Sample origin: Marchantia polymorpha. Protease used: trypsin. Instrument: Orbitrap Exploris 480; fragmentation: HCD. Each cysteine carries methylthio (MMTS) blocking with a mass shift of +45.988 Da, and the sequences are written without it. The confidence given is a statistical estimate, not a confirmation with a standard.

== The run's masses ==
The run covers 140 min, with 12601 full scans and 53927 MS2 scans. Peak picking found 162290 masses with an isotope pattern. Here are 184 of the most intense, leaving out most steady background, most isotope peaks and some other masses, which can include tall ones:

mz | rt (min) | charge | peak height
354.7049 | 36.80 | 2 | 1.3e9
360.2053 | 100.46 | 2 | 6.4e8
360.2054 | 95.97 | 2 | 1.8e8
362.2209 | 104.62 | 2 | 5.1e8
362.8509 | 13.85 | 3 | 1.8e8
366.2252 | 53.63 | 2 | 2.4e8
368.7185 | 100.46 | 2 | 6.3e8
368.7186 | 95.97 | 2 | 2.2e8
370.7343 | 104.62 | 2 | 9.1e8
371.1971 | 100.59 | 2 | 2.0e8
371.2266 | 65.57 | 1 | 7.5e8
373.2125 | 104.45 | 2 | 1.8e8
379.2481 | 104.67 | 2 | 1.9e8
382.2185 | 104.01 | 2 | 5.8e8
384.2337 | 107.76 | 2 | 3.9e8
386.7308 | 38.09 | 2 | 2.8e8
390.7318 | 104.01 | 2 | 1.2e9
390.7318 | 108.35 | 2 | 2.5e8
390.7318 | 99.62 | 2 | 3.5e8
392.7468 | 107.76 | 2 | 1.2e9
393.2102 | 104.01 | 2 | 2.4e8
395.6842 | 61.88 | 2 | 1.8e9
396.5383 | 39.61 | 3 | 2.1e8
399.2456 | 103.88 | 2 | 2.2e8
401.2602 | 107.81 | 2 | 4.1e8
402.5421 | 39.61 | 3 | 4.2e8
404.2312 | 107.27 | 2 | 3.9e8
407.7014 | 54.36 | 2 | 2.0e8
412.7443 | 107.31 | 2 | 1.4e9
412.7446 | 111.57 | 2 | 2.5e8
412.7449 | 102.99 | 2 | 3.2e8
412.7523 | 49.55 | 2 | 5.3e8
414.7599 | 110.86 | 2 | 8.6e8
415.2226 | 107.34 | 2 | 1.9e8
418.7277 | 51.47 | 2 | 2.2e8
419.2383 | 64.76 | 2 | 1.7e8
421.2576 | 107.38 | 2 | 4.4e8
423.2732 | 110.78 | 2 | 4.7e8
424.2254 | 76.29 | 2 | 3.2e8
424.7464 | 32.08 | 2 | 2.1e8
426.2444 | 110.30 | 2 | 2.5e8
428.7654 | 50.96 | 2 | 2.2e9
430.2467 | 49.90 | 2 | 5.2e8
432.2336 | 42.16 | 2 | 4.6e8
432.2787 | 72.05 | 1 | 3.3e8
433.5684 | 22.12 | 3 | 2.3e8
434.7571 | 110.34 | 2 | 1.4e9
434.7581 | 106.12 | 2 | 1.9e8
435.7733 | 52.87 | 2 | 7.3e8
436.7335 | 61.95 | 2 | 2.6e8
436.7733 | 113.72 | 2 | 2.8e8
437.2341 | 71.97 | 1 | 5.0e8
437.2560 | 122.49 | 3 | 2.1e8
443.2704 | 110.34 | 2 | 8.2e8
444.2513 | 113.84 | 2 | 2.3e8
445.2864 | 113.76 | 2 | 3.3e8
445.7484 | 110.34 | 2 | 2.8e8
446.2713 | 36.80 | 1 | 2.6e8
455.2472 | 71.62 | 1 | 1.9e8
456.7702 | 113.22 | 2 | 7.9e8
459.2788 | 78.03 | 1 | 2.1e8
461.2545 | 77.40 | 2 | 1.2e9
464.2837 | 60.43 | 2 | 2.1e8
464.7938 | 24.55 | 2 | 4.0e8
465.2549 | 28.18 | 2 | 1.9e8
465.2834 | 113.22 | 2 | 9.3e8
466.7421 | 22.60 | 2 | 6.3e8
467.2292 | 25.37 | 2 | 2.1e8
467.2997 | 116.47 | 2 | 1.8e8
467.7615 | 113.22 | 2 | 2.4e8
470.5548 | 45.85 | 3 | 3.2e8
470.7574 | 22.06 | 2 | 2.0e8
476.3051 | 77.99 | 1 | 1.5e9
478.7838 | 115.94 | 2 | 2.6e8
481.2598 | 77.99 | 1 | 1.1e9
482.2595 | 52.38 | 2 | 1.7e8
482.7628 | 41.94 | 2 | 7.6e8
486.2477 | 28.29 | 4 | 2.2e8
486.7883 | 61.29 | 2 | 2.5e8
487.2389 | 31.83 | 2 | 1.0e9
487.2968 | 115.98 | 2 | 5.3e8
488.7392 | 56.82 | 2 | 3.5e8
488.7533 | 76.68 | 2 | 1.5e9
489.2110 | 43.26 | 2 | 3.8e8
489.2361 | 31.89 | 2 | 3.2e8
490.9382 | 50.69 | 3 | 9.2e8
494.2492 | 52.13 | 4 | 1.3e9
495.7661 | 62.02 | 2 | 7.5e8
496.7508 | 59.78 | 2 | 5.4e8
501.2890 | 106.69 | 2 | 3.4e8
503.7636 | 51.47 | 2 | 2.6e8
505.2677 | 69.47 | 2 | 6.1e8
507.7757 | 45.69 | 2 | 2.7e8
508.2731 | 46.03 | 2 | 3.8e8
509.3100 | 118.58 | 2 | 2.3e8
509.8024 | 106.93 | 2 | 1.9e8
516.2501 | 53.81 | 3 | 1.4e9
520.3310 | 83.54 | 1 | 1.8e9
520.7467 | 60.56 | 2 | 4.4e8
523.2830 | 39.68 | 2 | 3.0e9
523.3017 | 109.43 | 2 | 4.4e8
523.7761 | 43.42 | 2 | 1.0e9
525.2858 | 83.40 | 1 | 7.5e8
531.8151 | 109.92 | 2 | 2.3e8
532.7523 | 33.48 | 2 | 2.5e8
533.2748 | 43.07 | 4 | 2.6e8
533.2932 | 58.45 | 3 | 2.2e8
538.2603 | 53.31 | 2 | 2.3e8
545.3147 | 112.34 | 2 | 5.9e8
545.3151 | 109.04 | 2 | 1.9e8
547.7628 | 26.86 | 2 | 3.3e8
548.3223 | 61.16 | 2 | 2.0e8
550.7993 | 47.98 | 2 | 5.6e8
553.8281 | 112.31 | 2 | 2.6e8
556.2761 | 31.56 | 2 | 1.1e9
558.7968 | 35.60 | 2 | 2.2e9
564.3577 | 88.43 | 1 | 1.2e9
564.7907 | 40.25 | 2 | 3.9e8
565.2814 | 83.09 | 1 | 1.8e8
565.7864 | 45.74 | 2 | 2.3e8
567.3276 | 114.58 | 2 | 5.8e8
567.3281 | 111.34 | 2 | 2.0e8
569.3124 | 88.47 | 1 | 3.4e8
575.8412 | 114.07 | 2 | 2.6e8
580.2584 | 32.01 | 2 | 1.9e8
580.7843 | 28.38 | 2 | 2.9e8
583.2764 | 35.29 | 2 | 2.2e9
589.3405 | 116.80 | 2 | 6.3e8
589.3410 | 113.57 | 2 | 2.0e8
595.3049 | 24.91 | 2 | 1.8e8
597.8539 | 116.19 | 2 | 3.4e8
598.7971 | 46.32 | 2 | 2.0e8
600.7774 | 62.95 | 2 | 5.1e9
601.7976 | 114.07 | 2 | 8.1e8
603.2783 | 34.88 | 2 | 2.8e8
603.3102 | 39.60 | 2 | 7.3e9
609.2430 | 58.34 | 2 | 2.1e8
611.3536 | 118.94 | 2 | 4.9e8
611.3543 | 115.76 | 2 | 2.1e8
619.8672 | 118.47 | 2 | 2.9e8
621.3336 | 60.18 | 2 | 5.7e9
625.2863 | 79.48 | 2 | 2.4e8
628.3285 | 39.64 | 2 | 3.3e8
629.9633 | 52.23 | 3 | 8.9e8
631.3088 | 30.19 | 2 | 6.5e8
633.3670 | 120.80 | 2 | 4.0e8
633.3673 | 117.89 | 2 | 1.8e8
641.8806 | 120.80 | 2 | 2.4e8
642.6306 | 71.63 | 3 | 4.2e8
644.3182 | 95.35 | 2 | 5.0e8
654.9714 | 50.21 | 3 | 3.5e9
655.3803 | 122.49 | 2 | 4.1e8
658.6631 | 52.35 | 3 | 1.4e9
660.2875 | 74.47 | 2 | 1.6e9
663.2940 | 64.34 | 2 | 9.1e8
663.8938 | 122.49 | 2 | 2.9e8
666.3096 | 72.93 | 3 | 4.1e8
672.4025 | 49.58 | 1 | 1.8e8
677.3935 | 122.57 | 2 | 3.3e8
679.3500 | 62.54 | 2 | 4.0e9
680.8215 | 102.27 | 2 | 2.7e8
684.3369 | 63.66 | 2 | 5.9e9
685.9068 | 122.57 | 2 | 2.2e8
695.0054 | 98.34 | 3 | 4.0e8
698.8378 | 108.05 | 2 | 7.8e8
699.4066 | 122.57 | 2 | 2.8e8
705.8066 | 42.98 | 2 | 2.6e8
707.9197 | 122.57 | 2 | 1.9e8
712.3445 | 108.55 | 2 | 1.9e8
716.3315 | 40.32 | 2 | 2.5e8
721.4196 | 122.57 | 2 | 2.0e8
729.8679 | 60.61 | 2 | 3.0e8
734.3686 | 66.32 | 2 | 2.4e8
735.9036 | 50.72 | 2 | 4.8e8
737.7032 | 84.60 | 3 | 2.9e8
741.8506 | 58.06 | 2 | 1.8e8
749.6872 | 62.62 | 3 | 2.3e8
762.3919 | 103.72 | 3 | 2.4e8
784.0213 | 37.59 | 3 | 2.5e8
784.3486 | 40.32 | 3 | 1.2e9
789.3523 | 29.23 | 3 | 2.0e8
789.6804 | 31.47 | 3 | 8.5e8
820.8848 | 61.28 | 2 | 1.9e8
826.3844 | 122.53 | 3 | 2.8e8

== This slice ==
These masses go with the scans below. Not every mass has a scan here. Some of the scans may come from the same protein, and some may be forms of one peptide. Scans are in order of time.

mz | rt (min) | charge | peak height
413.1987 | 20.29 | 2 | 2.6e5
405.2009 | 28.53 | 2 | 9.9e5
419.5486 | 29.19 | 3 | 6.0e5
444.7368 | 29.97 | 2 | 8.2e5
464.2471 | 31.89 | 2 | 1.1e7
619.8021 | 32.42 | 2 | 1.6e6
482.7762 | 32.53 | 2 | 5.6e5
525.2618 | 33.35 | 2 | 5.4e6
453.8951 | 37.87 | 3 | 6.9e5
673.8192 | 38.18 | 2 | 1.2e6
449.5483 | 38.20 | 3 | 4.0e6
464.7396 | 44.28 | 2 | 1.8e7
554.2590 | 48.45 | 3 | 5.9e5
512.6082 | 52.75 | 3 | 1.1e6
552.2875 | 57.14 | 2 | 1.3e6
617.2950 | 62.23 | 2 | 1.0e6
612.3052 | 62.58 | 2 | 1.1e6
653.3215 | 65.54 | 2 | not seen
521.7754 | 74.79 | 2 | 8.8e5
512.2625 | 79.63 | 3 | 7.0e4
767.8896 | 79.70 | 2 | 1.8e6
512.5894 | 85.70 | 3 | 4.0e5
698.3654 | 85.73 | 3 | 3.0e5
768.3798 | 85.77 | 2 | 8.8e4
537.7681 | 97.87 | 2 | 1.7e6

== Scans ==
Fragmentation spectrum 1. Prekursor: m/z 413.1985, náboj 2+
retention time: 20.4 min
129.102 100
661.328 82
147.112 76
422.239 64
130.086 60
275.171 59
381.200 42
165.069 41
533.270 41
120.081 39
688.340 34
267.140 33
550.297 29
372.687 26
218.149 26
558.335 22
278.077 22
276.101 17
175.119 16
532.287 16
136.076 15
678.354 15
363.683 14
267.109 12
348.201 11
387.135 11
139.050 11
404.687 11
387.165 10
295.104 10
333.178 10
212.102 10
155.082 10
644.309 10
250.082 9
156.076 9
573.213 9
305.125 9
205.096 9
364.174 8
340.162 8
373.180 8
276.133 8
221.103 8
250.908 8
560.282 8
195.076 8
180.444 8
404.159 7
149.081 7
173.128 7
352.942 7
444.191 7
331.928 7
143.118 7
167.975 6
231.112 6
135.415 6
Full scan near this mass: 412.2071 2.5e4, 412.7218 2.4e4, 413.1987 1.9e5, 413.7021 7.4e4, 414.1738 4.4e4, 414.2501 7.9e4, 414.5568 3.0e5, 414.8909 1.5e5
Peptide call: M[Oxidation]QQFGAK, 0.99
What each peak is: 147.11 -> y1, 218.15 -> y2, 275.17 -> y3, 422.24 -> y4, 550.30 -> y5, 678.35 -> y6, 276.10 -> b2, 404.16 -> b3, 129.10 -> y1-H2O, 130.09 -> y1-NH3, 533.27 -> y5-NH3, 267.14 -> y5-NH3^2, 661.33 -> y6-NH3, 212.10 -> b2-CH4SO, 340.16 -> b3-CH4SO, 387.14 -> b3-NH3, 381.20 -> p-CH4SO^2, 404.69 -> p-NH3^2, 205.10 -> FG internal, 276.13 -> QF internal, 120.08 -> immonium F

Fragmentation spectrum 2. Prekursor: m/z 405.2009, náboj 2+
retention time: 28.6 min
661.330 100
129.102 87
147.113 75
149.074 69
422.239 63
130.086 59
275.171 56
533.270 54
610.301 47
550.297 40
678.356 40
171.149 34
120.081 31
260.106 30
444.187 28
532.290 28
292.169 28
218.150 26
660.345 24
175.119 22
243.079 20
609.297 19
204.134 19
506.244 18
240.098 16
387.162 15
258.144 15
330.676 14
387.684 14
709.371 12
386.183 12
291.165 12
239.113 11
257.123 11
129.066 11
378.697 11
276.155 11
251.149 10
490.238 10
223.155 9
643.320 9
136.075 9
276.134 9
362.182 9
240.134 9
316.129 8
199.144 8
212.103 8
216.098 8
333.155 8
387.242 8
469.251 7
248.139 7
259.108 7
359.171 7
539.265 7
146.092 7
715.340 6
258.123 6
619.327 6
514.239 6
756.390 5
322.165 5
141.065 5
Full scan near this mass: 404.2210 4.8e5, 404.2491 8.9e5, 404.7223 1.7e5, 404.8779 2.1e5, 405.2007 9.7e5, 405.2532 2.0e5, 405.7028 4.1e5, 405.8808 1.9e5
Against scan 1, this peptide measures about 16.00 Da lighter. The peaks in common include scan 1's y1, y2, y3, y4, y5 and y6. Moved by the same mass: that scan's b2 to 260.11.
Peptide call: MQQFGAK, 0.99
What each peak is: 147.11 -> y1, 218.15 -> y2, 275.17 -> y3, 422.24 -> y4, 550.30 -> y5, 678.36 -> y6, 260.11 -> b2, 129.10 -> y1-H2O, 130.09 -> y1-NH3, 258.14 -> y3-NH3, 533.27 -> y5-NH3, 661.33 -> y6-NH3, 243.08 -> b2-NH3, 129.07 -> GA internal, 248.14 -> QF-CO internal, 257.12 -> QQ internal, 276.13 -> QF internal, 333.16 -> QFG internal, 120.08 -> immonium F

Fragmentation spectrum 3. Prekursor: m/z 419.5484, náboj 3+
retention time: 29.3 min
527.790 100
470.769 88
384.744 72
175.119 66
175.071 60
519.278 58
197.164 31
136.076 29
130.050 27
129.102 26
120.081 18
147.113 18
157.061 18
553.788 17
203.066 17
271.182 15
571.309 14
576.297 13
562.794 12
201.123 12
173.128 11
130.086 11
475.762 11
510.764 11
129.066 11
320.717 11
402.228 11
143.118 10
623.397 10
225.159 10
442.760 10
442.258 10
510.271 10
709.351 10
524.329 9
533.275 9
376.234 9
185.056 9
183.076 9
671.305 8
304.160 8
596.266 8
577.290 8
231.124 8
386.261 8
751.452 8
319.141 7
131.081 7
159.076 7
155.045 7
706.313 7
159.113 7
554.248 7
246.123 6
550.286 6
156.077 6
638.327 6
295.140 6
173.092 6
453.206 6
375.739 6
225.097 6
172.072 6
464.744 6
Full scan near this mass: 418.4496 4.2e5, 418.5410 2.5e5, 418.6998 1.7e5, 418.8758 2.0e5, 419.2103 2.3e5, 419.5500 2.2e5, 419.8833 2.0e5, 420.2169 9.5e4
Peptide call: DSNGDQVRPLR, 0.99
What each peak is: 175.12 -> y1, 271.18 -> y4^2, 320.72 -> y5^2, 384.74 -> y6^2, 442.26 -> y7^2, 470.77 -> y8^2, 527.79 -> y9^2, 571.31 -> y10^2, 203.07 -> b2, 524.33 -> y4-NH3, 623.40 -> y5-NH3, 751.45 -> y6-NH3, 376.23 -> y6-NH3^2, 519.28 -> y9-NH3^2, 562.79 -> y10-NH3^2, 185.06 -> b2-H2O, 175.07 -> a2, 172.07 -> NG internal, 442.76 -> y7^2 13C

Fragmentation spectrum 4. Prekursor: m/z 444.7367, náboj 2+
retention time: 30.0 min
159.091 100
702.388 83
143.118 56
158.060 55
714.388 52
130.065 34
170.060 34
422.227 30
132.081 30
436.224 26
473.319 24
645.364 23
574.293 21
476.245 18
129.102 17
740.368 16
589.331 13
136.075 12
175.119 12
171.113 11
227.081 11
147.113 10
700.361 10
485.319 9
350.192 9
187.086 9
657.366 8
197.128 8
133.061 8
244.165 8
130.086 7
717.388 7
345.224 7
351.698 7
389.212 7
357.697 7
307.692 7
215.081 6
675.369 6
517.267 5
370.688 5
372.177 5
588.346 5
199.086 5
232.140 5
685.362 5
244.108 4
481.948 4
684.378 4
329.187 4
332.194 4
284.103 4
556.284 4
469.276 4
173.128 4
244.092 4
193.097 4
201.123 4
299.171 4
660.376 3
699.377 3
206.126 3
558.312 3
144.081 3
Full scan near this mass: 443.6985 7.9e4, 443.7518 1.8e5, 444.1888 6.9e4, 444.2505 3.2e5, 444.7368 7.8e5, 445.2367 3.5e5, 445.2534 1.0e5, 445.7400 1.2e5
Peptide call: WGGDGLRK, 0.99
What each peak is: 147.11 -> y1, 473.32 -> y4, 588.35 -> y5, 645.36 -> y6, 702.39 -> y7, 351.70 -> y7^2, 244.11 -> b2, 129.10 -> y1-H2O, 130.09 -> y1-NH3, 684.38 -> y7-H2O, 685.36 -> y7-NH3, 436.22 -> p-NH3^2, 159.09 -> immonium W

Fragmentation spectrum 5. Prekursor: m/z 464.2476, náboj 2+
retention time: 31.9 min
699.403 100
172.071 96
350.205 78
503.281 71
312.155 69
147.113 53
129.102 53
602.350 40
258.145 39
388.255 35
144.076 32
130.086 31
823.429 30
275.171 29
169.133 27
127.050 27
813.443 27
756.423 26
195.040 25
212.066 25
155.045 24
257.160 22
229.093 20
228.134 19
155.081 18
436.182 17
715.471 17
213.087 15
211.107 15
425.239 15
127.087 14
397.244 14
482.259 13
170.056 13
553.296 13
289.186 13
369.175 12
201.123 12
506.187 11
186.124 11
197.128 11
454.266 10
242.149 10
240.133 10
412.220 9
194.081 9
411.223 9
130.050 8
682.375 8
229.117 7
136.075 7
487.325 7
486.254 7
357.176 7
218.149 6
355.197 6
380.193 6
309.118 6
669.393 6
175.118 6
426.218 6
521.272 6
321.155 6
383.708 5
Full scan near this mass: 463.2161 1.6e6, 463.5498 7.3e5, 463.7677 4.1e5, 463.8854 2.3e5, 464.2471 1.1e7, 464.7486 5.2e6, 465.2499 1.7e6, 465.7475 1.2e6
Peptide call: NGGPVDIQK, 0.99
What each peak is: 147.11 -> y1, 275.17 -> y2, 388.26 -> y3, 503.28 -> y4, 602.35 -> y5, 699.40 -> y6, 350.21 -> y6^2, 756.42 -> y7, 813.44 -> y8, 172.07 -> b2, 229.09 -> b3, 129.10 -> y1-H2O, 130.09 -> y1-NH3, 257.16 -> y2-H2O, 258.15 -> y2-NH3, 486.25 -> y4-NH3, 682.38 -> y6-NH3, 155.05 -> b2-NH3, 212.07 -> b3-NH3, 309.12 -> b4-NH3, 144.08 -> a2, 127.09 -> GP-CO internal, 155.08 -> GP internal, 169.13 -> PV-CO internal, 197.13 -> PV internal, 201.12 -> DI-CO internal, 229.12 -> DI internal, 242.15 -> IQ internal, 312.16 -> PVD internal, 357.18 -> DIQ internal, 369.18 -> GPVD internal, 425.24 -> PVDI internal, 553.30 -> PVDIQ internal

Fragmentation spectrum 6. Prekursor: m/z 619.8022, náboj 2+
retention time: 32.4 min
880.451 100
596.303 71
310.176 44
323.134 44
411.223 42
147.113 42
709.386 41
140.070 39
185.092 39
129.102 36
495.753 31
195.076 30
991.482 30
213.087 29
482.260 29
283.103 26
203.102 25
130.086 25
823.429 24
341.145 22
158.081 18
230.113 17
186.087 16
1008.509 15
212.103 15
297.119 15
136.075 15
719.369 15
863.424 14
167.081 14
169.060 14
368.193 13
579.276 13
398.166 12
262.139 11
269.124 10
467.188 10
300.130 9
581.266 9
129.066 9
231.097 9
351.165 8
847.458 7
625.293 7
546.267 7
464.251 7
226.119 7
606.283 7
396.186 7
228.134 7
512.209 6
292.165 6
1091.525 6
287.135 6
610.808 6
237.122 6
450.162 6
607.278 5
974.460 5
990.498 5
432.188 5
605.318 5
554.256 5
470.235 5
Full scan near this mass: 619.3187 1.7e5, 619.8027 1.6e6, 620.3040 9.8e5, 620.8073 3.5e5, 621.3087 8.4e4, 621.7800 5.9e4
Peptide call: ETQGNINATYK, 0.99
What each peak is: 147.11 -> y1, 310.18 -> y2, 411.22 -> y3, 482.26 -> y4, 596.30 -> y5, 709.39 -> y6, 823.43 -> y7, 880.45 -> y8, 1008.51 -> y9, 231.10 -> b2, 129.10 -> y1-H2O, 130.09 -> y1-NH3, 292.17 -> y2-H2O, 464.25 -> y4-H2O, 579.28 -> y5-NH3, 863.42 -> y8-NH3, 990.50 -> y9-H2O, 991.48 -> y9-NH3, 495.75 -> y9-H2O^2, 213.09 -> b2-H2O, 341.15 -> b3-H2O, 398.17 -> b4-H2O, 512.21 -> b5-H2O, 625.29 -> b6-H2O, 203.10 -> a2, 186.09 -> QG internal, 212.10 -> TQ-H2O internal, 228.13 -> NI internal, 230.11 -> TQ internal, 269.12 -> TQG-H2O internal, 287.14 -> TQG internal, 300.13 -> QGN internal, 136.08 -> immonium Y

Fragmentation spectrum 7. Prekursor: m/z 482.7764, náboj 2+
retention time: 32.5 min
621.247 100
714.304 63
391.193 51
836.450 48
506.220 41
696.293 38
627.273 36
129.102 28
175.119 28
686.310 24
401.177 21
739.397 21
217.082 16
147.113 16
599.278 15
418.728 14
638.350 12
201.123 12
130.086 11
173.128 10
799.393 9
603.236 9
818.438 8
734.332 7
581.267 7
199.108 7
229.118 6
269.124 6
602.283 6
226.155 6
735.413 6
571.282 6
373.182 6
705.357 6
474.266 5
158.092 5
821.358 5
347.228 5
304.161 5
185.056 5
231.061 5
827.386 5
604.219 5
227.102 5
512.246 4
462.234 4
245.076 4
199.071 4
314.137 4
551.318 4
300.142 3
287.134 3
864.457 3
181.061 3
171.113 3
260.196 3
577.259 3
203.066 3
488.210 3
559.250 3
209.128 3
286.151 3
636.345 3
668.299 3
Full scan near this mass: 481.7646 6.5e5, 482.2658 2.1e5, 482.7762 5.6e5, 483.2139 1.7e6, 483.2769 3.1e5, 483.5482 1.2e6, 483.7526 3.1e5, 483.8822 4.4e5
Peptide call: KPTSGFSLK, 0.99
What each peak is: 147.11 -> y1, 260.20 -> y2, 347.23 -> y3, 551.32 -> y5, 638.35 -> y6, 739.40 -> y7, 836.45 -> y8, 418.73 -> y8^2, 226.16 -> b2, 705.36 -> b7, 818.44 -> b8, 129.10 -> y1-H2O, 130.09 -> y1-NH3, 209.13 -> b2-NH3, 199.11 -> b4-NH3^2, 474.27 -> p-NH3^2, 577.26 -> PTSGFS internal

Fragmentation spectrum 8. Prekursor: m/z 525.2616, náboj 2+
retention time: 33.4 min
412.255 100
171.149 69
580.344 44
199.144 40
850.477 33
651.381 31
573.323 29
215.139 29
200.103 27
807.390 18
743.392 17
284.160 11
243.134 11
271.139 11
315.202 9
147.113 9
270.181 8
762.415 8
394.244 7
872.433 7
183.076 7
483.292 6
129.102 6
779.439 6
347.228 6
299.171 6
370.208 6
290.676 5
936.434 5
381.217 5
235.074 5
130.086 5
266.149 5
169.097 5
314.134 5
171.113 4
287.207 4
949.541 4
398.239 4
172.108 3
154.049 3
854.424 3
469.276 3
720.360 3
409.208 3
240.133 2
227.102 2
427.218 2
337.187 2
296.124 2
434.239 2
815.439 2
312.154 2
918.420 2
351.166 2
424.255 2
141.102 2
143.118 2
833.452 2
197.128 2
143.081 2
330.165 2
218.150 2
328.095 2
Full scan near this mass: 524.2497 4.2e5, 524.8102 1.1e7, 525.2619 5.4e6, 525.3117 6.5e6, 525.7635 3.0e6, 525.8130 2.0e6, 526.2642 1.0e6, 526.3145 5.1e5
Peptide call: LESM[Oxidation]PESIK, 0.99
What each peak is: 147.11 -> y1, 347.23 -> y3, 573.32 -> y5, 720.36 -> y6, 807.39 -> y7, 936.43 -> y8, 243.13 -> b2, 330.17 -> b3, 129.10 -> y1-H2O, 130.09 -> y1-NH3, 743.39 -> y7-CH4SO, 872.43 -> y8-CH4SO, 918.42 -> y8-H2O, 312.15 -> b3-H2O, 215.14 -> a2
Looks chimeric with: VVAQAPAPPAK (2+), giving 199.14 -> b2, 218.15 -> y2, 270.18 -> b3, 315.20 -> y3, 398.24 -> b4, 412.26 -> y4, 469.28 -> b5, 483.29 -> y5, 580.34 -> y6, 651.38 -> y7, 779.44 -> y8, 850.48 -> y9, 949.54 -> y10

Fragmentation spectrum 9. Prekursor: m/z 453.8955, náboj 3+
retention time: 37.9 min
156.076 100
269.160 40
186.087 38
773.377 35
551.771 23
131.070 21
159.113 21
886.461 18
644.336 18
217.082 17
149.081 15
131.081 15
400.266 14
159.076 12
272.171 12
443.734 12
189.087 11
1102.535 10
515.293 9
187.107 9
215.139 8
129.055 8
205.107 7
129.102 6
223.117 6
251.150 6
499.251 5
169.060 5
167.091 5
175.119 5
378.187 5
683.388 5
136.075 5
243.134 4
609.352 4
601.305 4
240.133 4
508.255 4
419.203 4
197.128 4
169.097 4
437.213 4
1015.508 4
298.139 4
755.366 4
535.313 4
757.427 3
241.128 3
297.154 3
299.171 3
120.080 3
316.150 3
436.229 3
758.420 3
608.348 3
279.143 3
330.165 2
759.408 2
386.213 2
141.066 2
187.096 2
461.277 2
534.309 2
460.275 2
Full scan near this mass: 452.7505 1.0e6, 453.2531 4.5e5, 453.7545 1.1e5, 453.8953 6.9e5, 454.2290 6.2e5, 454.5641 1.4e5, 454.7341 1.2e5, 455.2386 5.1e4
Peptide call: ASVSEIEEDKPR, 0.99
What each peak is: 175.12 -> y1, 272.17 -> y2, 400.27 -> y3, 515.29 -> y4, 644.34 -> y5, 773.38 -> y6, 886.46 -> y7, 443.73 -> y7^2, 1015.51 -> y8, 508.26 -> y8^2, 1102.54 -> y9, 551.77 -> y9^2, 601.31 -> y10^2, 159.08 -> b2, 755.37 -> y6-H2O, 378.19 -> y6-H2O^2, 499.25 -> y8-H2O^2, 141.07 -> b2-H2O, 240.13 -> b3-H2O, 131.08 -> a2, 298.14 -> VSE-H2O internal, 316.15 -> VSE internal, 330.17 -> SEI internal

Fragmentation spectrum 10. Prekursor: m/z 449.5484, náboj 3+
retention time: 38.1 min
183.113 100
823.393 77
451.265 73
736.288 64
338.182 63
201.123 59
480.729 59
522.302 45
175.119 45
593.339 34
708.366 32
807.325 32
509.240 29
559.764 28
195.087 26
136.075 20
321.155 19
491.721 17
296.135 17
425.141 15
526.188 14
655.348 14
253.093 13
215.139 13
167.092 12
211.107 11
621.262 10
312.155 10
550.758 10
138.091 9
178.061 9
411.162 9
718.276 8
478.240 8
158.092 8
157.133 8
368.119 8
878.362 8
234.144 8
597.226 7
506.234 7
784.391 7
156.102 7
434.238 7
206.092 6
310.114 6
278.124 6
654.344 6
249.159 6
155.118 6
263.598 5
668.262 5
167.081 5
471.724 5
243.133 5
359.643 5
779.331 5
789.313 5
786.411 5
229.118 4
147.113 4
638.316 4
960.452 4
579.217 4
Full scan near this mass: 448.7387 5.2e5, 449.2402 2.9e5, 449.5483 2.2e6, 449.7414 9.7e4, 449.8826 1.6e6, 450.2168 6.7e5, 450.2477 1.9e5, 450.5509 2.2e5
Peptide call: EVTGHDDAALYR, 0.99
What each peak is: 175.12 -> y1, 338.18 -> y2, 451.27 -> y3, 522.30 -> y4, 593.34 -> y5, 708.37 -> y6, 823.39 -> y7, 960.45 -> y8, 480.73 -> y8^2, 509.24 -> y9^2, 559.76 -> y10^2, 229.12 -> b2, 158.09 -> y1-NH3, 321.16 -> y2-NH3, 434.24 -> y3-NH3, 471.72 -> y8-H2O^2, 550.76 -> y10-H2O^2, 211.11 -> b2-H2O, 312.16 -> b3-H2O, 506.23 -> b5-H2O, 621.26 -> b6-H2O, 736.29 -> b7-H2O, 807.33 -> b8-H2O, 878.36 -> b9-H2O, 201.12 -> a2, 167.09 -> GH-CO internal, 195.09 -> GH internal, 253.09 -> HD internal, 278.12 -> TGH-H2O internal, 296.14 -> TGH internal, 310.11 -> GHD internal, 368.12 -> HDD internal, 411.16 -> TGHD internal, 425.14 -> GHDD internal, 136.08 -> immonium Y

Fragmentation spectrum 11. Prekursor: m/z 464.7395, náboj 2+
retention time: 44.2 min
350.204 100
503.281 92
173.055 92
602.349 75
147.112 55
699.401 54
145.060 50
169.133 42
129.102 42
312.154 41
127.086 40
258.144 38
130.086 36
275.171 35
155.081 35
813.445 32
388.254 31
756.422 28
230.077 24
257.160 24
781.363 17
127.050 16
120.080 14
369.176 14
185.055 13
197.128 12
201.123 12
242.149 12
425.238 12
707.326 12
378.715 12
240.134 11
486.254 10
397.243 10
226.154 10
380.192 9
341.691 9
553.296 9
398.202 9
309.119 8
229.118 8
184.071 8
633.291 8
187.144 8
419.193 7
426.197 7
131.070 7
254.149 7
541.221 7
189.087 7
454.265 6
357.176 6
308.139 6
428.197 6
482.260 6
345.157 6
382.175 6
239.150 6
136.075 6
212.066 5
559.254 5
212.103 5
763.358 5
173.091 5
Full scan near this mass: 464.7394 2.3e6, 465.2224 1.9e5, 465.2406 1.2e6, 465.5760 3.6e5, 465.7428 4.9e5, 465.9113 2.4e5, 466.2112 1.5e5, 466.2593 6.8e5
Against scan 5, this peptide measures about 0.98 Da heavier. Shared peaks include scan 5's y2, y3, y4, y5, y6, y6^2, y7 and y8. Shifted by that mass: that scan's b2 to 173.06, b3 to 230.08.
Peptide call: N[Deamidated]GGPVDIQK, 0.99
What each peak is: 147.11 -> y1, 275.17 -> y2, 388.25 -> y3, 503.28 -> y4, 602.35 -> y5, 699.40 -> y6, 350.20 -> y6^2, 756.42 -> y7, 378.72 -> y7^2, 813.45 -> y8, 173.06 -> b2, 230.08 -> b3, 426.20 -> b5, 541.22 -> b6, 129.10 -> y1-H2O, 130.09 -> y1-NH3, 257.16 -> y2-H2O, 258.14 -> y2-NH3, 486.25 -> y4-NH3, 341.69 -> y6-NH3^2, 212.07 -> b3-H2O, 309.12 -> b4-H2O, 145.06 -> a2, 398.20 -> a5, 127.09 -> GP-CO internal, 155.08 -> GP internal, 169.13 -> PV-CO internal, 197.13 -> PV internal, 201.12 -> DI-CO internal, 212.10 -> GGP internal, 229.12 -> DI internal, 242.15 -> IQ internal, 254.15 -> GPV internal, 312.15 -> PVD internal, 357.18 -> DIQ internal, 369.18 -> GPVD internal, 425.24 -> PVDI internal, 553.30 -> PVDIQ internal

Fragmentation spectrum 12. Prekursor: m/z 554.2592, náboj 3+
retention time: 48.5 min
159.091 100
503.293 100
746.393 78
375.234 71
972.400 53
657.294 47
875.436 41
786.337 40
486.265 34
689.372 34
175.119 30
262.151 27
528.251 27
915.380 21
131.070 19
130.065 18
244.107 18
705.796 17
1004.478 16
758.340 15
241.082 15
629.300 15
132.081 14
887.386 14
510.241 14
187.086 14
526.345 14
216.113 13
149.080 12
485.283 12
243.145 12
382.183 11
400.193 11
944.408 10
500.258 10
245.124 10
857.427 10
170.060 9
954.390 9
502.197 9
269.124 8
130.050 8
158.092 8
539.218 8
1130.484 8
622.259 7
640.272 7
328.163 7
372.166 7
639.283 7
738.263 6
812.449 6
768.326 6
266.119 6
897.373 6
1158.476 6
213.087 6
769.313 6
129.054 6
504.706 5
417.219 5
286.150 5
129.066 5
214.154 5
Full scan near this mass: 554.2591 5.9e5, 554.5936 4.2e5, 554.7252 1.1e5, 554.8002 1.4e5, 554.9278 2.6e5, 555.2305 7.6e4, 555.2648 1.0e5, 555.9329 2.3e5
Peptide call: ERNQEEEGWQLSR, 0.99
What each peak is: 175.12 -> y1, 262.15 -> y2, 375.23 -> y3, 503.29 -> y4, 689.37 -> y5, 746.39 -> y6, 875.44 -> y7, 1004.48 -> y8, 286.15 -> b2, 400.19 -> b3, 528.25 -> b4, 657.29 -> b5, 786.34 -> b6, 915.38 -> b7, 972.40 -> b8, 1158.48 -> b9, 158.09 -> y1-NH3, 245.12 -> y2-NH3, 485.28 -> y4-H2O, 486.27 -> y4-NH3, 243.15 -> y4-H2O^2, 857.43 -> y7-H2O, 269.12 -> b2-NH3, 382.18 -> b3-H2O, 510.24 -> b4-H2O, 639.28 -> b5-H2O, 640.27 -> b5-NH3, 768.33 -> b6-H2O, 769.31 -> b6-NH3, 897.37 -> b7-H2O, 954.39 -> b8-H2O, 500.26 -> a4, 629.30 -> a5, 758.34 -> a6, 887.39 -> a7, 944.41 -> a8, 1130.48 -> a9, 216.11 -> GW-CO internal, 244.11 -> GW internal, 372.17 -> GWQ internal, 159.09 -> immonium W

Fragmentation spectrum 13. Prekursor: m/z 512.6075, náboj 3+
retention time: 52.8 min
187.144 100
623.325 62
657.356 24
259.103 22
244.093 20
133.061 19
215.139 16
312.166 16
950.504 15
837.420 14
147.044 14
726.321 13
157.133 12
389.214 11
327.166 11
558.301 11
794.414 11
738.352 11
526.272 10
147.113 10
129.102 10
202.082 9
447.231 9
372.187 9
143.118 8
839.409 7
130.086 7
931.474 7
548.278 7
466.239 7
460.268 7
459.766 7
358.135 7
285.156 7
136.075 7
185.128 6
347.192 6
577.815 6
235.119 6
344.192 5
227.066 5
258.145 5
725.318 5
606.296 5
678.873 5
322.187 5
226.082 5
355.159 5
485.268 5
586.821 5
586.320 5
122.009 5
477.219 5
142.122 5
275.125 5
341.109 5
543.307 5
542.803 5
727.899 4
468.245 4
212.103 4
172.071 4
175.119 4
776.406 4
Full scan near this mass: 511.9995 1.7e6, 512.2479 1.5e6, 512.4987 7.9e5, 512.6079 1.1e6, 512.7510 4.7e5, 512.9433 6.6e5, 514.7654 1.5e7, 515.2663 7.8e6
Peptide call: TLSNGLLVDPHNQK, 0.99
What each peak is: 147.11 -> y1, 389.21 -> y3, 526.27 -> y4, 623.33 -> y5, 312.17 -> y5^2, 738.35 -> y6, 837.42 -> y7, 950.50 -> y8, 215.14 -> b2, 586.32 -> b6, 129.10 -> y1-H2O, 130.09 -> y1-NH3, 258.15 -> y2-NH3, 372.19 -> y3-NH3, 606.30 -> y5-NH3, 187.14 -> a2, 172.07 -> NG internal, 202.08 -> SN internal, 235.12 -> PH internal, 259.10 -> SNG internal, 285.16 -> NGL internal, 477.22 -> PHNQ internal

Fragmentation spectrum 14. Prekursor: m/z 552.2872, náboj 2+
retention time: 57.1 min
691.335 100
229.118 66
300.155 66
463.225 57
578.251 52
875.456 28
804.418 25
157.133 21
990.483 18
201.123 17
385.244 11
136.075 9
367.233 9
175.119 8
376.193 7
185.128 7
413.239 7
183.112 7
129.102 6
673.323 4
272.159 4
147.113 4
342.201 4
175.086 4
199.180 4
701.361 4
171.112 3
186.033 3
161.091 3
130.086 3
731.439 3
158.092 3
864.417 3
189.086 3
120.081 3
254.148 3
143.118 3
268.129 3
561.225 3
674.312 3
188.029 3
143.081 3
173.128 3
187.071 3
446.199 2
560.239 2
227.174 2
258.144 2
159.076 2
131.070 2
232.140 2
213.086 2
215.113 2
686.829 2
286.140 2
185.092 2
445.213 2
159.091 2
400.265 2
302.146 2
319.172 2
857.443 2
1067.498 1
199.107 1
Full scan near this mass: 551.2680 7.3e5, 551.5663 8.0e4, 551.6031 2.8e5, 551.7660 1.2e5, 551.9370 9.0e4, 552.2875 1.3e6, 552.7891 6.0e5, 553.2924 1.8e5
Peptide call: LDAILDSGSGR, 0.99
What each peak is: 175.12 -> y1, 232.14 -> y2, 319.17 -> y3, 376.19 -> y4, 463.23 -> y5, 578.25 -> y6, 691.34 -> y7, 804.42 -> y8, 875.46 -> y9, 990.48 -> y10, 229.12 -> b2, 300.16 -> b3, 413.24 -> b4, 158.09 -> y1-NH3, 215.11 -> y2-NH3, 302.15 -> y3-NH3, 445.21 -> y5-H2O, 446.20 -> y5-NH3, 560.24 -> y6-H2O, 561.23 -> y6-NH3, 673.32 -> y7-H2O, 674.31 -> y7-NH3, 857.44 -> y9-H2O, 201.12 -> a2, 272.16 -> a3, 385.24 -> a4, 157.13 -> AI-CO internal, 159.08 -> DA-CO internal, 185.13 -> AI internal, 187.07 -> DA internal, 199.18 -> IL-CO internal, 227.17 -> IL internal, 342.20 -> ILD internal

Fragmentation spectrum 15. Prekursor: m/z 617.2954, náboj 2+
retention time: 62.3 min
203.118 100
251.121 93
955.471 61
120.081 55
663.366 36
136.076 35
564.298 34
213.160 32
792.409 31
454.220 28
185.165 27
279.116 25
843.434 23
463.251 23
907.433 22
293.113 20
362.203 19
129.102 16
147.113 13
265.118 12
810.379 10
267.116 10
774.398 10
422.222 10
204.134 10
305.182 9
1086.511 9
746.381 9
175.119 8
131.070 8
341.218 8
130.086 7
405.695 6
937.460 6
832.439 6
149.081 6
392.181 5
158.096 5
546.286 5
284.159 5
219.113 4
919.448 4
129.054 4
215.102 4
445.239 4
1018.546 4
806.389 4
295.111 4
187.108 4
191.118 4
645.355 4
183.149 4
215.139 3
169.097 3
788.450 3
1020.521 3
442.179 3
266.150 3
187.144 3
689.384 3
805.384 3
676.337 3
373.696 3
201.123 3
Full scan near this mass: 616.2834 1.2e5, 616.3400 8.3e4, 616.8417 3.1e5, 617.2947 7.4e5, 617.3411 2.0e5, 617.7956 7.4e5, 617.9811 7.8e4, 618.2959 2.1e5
Peptide call: FMYEVTTGTGK, 0.99
What each peak is: 147.11 -> y1, 204.13 -> y2, 305.18 -> y3, 362.20 -> y4, 463.25 -> y5, 564.30 -> y6, 663.37 -> y7, 792.41 -> y8, 955.47 -> y9, 1086.51 -> y10, 279.12 -> b2, 442.18 -> b3, 129.10 -> y1-H2O, 130.09 -> y1-NH3, 187.11 -> y2-NH3, 445.24 -> y5-H2O, 546.29 -> y6-H2O, 645.36 -> y7-H2O, 774.40 -> y8-H2O, 937.46 -> y9-H2O, 251.12 -> a2, 201.12 -> VT internal, 265.12 -> YE-CO internal, 267.12 -> MY-CO internal, 293.11 -> YE internal, 295.11 -> MY internal, 392.18 -> YEV internal, 120.08 -> immonium F, 136.08 -> immonium Y

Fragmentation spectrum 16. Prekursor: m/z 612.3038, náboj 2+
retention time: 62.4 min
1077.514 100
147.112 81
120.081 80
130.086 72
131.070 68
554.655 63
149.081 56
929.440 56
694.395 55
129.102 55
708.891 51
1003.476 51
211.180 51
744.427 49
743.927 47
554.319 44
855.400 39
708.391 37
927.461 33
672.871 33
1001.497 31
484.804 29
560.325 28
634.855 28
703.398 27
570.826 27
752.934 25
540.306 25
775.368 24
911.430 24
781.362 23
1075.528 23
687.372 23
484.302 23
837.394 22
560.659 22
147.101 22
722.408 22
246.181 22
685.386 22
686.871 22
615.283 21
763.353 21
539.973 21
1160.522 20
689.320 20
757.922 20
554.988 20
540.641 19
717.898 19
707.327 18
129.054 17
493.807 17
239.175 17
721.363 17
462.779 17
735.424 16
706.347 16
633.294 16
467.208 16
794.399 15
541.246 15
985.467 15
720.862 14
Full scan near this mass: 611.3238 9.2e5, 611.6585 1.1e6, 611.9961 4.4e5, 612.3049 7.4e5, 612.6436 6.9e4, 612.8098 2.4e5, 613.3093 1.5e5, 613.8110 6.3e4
Peptide call: no peptide assigned

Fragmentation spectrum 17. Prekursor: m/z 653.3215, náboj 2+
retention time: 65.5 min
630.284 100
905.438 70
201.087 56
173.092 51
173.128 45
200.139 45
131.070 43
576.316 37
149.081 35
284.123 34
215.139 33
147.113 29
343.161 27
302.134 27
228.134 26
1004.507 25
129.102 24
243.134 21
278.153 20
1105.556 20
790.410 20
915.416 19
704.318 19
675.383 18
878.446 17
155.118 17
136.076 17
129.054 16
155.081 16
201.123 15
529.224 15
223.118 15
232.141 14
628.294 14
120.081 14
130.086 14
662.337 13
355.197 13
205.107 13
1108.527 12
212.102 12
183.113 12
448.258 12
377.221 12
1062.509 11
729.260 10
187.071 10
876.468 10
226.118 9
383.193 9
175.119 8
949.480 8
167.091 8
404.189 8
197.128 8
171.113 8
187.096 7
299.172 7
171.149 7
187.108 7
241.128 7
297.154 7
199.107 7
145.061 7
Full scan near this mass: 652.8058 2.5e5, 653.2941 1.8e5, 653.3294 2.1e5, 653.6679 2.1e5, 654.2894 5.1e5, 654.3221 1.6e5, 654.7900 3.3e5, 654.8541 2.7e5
Peptide call: AETVDDVGAAVMK, 0.99
What each peak is: 147.11 -> y1, 278.15 -> y2, 377.22 -> y3, 448.26 -> y4, 576.32 -> y6, 675.38 -> y7, 790.41 -> y8, 905.44 -> y9, 1004.51 -> y10, 1105.56 -> y11, 201.09 -> b2, 302.13 -> b3, 129.10 -> y1-H2O, 130.09 -> y1-NH3, 284.12 -> b3-H2O, 383.19 -> b4-H2O, 173.09 -> a2, 228.13 -> VGA internal, 299.17 -> VGAA internal, 343.16 -> DVGA internal

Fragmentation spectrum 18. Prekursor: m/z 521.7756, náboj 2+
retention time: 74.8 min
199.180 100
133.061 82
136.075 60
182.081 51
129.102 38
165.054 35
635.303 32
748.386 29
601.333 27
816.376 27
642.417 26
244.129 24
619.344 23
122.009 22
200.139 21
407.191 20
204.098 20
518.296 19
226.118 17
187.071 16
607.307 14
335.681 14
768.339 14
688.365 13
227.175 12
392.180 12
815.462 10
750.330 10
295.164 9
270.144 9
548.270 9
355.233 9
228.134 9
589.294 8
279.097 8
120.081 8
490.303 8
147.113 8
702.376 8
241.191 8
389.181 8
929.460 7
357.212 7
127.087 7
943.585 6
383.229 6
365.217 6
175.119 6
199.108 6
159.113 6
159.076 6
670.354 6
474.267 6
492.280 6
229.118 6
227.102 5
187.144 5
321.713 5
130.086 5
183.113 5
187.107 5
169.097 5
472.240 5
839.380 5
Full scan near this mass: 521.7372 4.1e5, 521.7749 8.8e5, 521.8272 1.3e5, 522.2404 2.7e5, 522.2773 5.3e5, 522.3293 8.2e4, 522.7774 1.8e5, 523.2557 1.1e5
Peptide call: LIDKYDLY, 0.95
What each peak is: 182.08 -> y1, 295.16 -> y2, 816.38 -> y6, 929.46 -> y7, 227.18 -> b2, 748.39 -> b6, 392.18 -> y3-H2O, 199.18 -> a2, 357.21 -> IDK internal, 407.19 -> DKY internal, 136.08 -> immonium Y

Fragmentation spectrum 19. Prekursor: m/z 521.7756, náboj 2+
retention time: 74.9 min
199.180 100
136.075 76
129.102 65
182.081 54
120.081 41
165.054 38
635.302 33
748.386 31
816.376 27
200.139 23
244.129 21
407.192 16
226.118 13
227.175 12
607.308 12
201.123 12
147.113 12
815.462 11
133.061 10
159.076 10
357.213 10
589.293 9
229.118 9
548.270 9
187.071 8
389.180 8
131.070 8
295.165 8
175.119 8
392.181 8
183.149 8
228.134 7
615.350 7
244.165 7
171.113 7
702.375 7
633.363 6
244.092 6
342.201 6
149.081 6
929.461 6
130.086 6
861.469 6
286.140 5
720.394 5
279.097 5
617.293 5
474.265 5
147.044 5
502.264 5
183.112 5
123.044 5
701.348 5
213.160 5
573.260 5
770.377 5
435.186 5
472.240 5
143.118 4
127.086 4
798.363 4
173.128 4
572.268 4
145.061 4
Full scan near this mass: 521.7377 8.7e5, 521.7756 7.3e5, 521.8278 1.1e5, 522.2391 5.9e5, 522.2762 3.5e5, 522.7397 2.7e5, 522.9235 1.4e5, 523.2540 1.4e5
The same precursor as scan 18 and at about the same time. Recurring here: that scan's b2, b6, y1, y2, y6 and y7.
Peptide call: LIDKYDLY, 0.99
What each peak is: 182.08 -> y1, 295.17 -> y2, 573.26 -> y4, 701.35 -> y5, 816.38 -> y6, 929.46 -> y7, 227.18 -> b2, 342.20 -> b3, 633.36 -> b5, 748.39 -> b6, 861.47 -> b7, 392.18 -> y3-H2O, 798.36 -> y6-H2O, 615.35 -> b5-H2O, 199.18 -> a2, 720.39 -> a6, 201.12 -> ID-CO internal, 229.12 -> ID internal, 244.13 -> DK internal, 279.10 -> YD internal, 357.21 -> IDK internal, 407.19 -> DKY internal, 136.08 -> immonium Y

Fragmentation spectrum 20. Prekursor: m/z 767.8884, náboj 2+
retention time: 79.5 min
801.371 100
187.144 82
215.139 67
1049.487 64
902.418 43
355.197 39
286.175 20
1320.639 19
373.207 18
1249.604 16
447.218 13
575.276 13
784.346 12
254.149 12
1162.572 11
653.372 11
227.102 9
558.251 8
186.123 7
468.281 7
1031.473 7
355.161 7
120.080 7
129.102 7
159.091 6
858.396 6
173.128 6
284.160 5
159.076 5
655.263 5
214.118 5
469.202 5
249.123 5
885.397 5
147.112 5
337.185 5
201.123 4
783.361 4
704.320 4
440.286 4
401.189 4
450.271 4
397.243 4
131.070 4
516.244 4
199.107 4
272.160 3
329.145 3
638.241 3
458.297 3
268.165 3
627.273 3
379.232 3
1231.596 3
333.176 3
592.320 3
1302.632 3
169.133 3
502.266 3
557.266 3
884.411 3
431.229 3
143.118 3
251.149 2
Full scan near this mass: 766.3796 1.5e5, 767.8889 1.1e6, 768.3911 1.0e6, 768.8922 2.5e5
Peptide call: TLASIFTPEQNGEK, 0.99
What each peak is: 147.11 -> y1, 333.18 -> y3, 447.22 -> y4, 575.28 -> y5, 704.32 -> y6, 801.37 -> y7, 401.19 -> y7^2, 902.42 -> y8, 1049.49 -> y9, 1162.57 -> y10, 1249.60 -> y11, 1320.64 -> y12, 215.14 -> b2, 286.18 -> b3, 373.21 -> b4, 129.10 -> y1-H2O, 557.27 -> y5-H2O, 558.25 -> y5-NH3, 783.36 -> y7-H2O, 784.35 -> y7-NH3, 884.41 -> y8-H2O, 885.40 -> y8-NH3, 1031.47 -> y9-H2O, 516.24 -> y9-H2O^2, 1231.60 -> y11-H2O, 1302.63 -> y12-H2O, 268.17 -> b3-H2O, 355.20 -> b4-H2O, 468.28 -> b5-H2O, 187.14 -> a2, 159.08 -> AS internal, 173.13 -> SI-CO internal, 199.11 -> TP internal, 201.12 -> SI internal, 227.10 -> PE internal, 249.12 -> FT internal, 254.15 -> LAS-H2O internal, 272.16 -> LAS internal, 355.16 -> PEQ internal, 469.20 -> PEQN internal, 655.26 -> PEQNGE internal, 120.08 -> immonium F

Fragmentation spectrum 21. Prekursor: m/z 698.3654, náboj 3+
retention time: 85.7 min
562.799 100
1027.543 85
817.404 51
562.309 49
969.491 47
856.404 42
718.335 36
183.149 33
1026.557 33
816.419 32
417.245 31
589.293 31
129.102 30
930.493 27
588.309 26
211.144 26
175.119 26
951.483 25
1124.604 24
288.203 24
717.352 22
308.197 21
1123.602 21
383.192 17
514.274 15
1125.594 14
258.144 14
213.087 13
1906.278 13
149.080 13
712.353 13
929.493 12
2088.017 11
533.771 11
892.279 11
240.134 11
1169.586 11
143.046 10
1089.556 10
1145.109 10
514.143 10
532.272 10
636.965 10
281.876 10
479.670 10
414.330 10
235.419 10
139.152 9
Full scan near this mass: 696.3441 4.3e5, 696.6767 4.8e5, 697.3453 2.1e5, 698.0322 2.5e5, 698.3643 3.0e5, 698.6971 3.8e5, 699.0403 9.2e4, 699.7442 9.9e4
Peptide call: EKPDVASELPPIVEGN[Deamidated]EIR, 0.98
What each peak is: 175.12 -> y1, 288.20 -> y2, 417.25 -> y3, 532.27 -> y4, 589.29 -> y5, 718.34 -> y6, 817.40 -> y7, 930.49 -> y8, 1027.54 -> y9, 514.27 -> y9^2, 562.80 -> y10^2, 258.14 -> b2, 856.40 -> b8, 969.49 -> b9, 533.77 -> b10^2, 240.13 -> b2-H2O, 951.48 -> b9-H2O, 183.15 -> LP-CO internal, 211.14 -> LP internal, 213.09 -> PD internal, 308.20 -> LPP internal, 383.19 -> PDVA internal

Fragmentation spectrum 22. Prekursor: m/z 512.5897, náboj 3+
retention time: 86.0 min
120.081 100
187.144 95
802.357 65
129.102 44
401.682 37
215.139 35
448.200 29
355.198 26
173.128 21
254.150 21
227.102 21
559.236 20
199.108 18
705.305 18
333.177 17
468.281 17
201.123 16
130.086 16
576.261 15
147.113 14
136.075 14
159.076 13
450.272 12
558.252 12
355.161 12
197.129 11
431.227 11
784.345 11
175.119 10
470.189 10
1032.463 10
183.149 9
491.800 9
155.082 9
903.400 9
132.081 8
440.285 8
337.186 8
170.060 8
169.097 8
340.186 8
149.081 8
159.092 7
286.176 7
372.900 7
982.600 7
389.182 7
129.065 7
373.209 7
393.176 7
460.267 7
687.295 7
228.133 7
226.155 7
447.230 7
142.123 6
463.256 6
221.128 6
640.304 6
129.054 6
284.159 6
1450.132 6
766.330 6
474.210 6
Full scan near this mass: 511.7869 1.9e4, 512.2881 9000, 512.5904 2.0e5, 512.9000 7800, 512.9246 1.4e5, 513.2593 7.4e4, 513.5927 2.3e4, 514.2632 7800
Compared with scan 20, this peptide measures about 0.99 Da heavier. The peaks in common include scan 20's b2, b3, b4, y1 and y3. Shifted by that mass, divided by the ion's charge: scan 20's y4 to 448.20, y5 to 576.26, y6 to 705.31, y7 to 802.36, y7^2 to 401.68.
Peptide call: TLASIFTPEQN[Deamidated]GEK, 0.99
What each peak is: 147.11 -> y1, 333.18 -> y3, 448.20 -> y4, 576.26 -> y5, 705.31 -> y6, 802.36 -> y7, 401.68 -> y7^2, 903.40 -> y8, 215.14 -> b2, 286.18 -> b3, 373.21 -> b4, 129.10 -> y1-H2O, 130.09 -> y1-NH3, 558.25 -> y5-H2O, 559.24 -> y5-NH3, 687.30 -> y6-H2O, 784.35 -> y7-H2O, 1032.46 -> y9-H2O, 197.13 -> b2-H2O, 355.20 -> b4-H2O, 468.28 -> b5-H2O, 187.14 -> a2, 159.08 -> AS internal, 173.13 -> SI-CO internal, 199.11 -> TP internal, 201.12 -> SI internal, 227.10 -> PE internal, 355.16 -> PEQ internal, 470.19 -> PEQN[Deamidated] internal, 120.08 -> immonium F

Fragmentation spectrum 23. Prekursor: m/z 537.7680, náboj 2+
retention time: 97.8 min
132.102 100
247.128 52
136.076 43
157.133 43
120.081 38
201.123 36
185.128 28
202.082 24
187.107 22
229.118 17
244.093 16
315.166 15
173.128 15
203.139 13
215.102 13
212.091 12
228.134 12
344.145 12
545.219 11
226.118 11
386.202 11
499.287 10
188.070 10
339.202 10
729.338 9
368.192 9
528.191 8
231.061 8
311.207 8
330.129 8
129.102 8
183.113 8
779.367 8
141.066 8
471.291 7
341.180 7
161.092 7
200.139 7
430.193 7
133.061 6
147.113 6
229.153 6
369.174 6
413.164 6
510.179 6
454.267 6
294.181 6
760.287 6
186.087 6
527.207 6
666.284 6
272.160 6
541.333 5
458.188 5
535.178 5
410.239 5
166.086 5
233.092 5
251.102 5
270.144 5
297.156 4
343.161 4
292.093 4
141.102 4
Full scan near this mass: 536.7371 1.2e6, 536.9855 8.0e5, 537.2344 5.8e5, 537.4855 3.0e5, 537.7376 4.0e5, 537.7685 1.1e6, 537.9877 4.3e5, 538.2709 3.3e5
Peptide call: ALSNLDDVDL, 0.95
What each peak is: 132.10 -> y1, 247.13 -> y2, 185.13 -> b2, 272.16 -> b3, 386.20 -> b4, 499.29 -> b5, 729.34 -> b7, 229.12 -> y2-H2O, 368.19 -> b4-H2O, 369.17 -> b4-NH3, 157.13 -> a2, 471.29 -> a5, 297.16 -> LSN-H2O internal, 315.17 -> LSN internal, 330.13 -> DDV internal, 343.16 -> NLD internal, 344.15 -> LDD internal, 430.19 -> SNLD internal, 458.19 -> NLDD internal

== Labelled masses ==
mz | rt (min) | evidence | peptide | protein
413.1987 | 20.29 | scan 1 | M[Oxidation]QQFGAK | SM/Sec1-family protein (A0A176WAF1)
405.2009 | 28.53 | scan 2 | MQQFGAK | SM/Sec1-family protein (A0A176WAF1)
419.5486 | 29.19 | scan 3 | DSNGDQVRPLR | Sucrose-phosphate synthase (A0AAF6AWS0)
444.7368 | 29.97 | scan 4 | WGGDGLRK | Sucrose-phosphate synthase (A0AAF6AWS0)
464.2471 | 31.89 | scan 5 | NGGPVDIQK | Sucrose-phosphate synthase (A0AAF6AWS0)
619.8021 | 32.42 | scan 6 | ETQGNINATYK | Sucrose-phosphate synthase (A0AAF6AWS0)
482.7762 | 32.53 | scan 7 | KPTSGFSLK | SM/Sec1-family protein (A0A176WAF1)
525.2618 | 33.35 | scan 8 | LESM[Oxidation]PESIK | Sucrose-phosphate synthase (A0AAF6AWS0)
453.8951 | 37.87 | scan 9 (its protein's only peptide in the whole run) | ASVSEIEEDKPR | EF-hand domain-containing protein (A0A176VU86) (rests on one peptide)
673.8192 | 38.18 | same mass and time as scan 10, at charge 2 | EVTGHDDAALYR | Sucrose-phosphate synthase (A0AAF6AWS0)
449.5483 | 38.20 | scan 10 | EVTGHDDAALYR | Sucrose-phosphate synthase (A0AAF6AWS0)
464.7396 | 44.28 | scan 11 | N[Deamidated]GGPVDIQK | Sucrose-phosphate synthase (A0AAF6AWS0)
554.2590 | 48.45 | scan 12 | ERNQEEEGWQLSR | SM/Sec1-family protein (A0A176WAF1)
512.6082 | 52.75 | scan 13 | TLSNGLLVDPHNQK | Sucrose-phosphate synthase (A0AAF6AWS0)
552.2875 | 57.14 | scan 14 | LDAILDSGSGR | Sucrose-phosphate synthase (A0AAF6AWS0)
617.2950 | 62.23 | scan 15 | FMYEVTTGTGK | SM/Sec1-family protein (A0A176WAF1)
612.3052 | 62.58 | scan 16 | no label | -
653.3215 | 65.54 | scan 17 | AETVDDVGAAVMK | Sucrose-phosphate synthase (A0AAF6AWS0)
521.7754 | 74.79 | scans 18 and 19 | LIDKYDLY | Sucrose-phosphate synthase (A0AAF6AWS0)
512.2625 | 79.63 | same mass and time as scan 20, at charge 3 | TLASIFTPEQNGEK | Sucrose-phosphate synthase (A0AAF6AWS0)
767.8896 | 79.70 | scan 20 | TLASIFTPEQNGEK | Sucrose-phosphate synthase (A0AAF6AWS0)
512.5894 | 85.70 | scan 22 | TLASIFTPEQN[Deamidated]GEK | Sucrose-phosphate synthase (A0AAF6AWS0)
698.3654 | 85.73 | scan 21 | EKPDVASELPPIVEGN[Deamidated]EIR | Sucrose-phosphate synthase (A0AAF6AWS0)
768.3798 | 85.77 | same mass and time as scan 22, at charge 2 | TLASIFTPEQN[Deamidated]GEK | Sucrose-phosphate synthase (A0AAF6AWS0)
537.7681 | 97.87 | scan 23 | ALSNLDDVDL | SM/Sec1-family protein (A0A176WAF1)

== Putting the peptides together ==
- Scans 1, 2, 7, 12, 15 and 23: 5 peptides of SM/Sec1-family protein (AXG93_4831s1540, A0A176WAF1). These scans cover residues 289-299, 333-339, 481-489, 502-514 and 654-663 of its 663 residues.
- Scans 3, 4, 5, 6, 8, 10, 11, 13, 14, 17, 18, 19, 20, 21 and 22: 12 peptides of Sucrose-phosphate synthase (Mp_3g02650, A0AAF6AWS0). These scans cover residues 11-21, 47-58, 150-168, 375-385, 569-576, 632-654, 765-775, 783-791, 922-943 and 1085-1097 of its 1103 residues.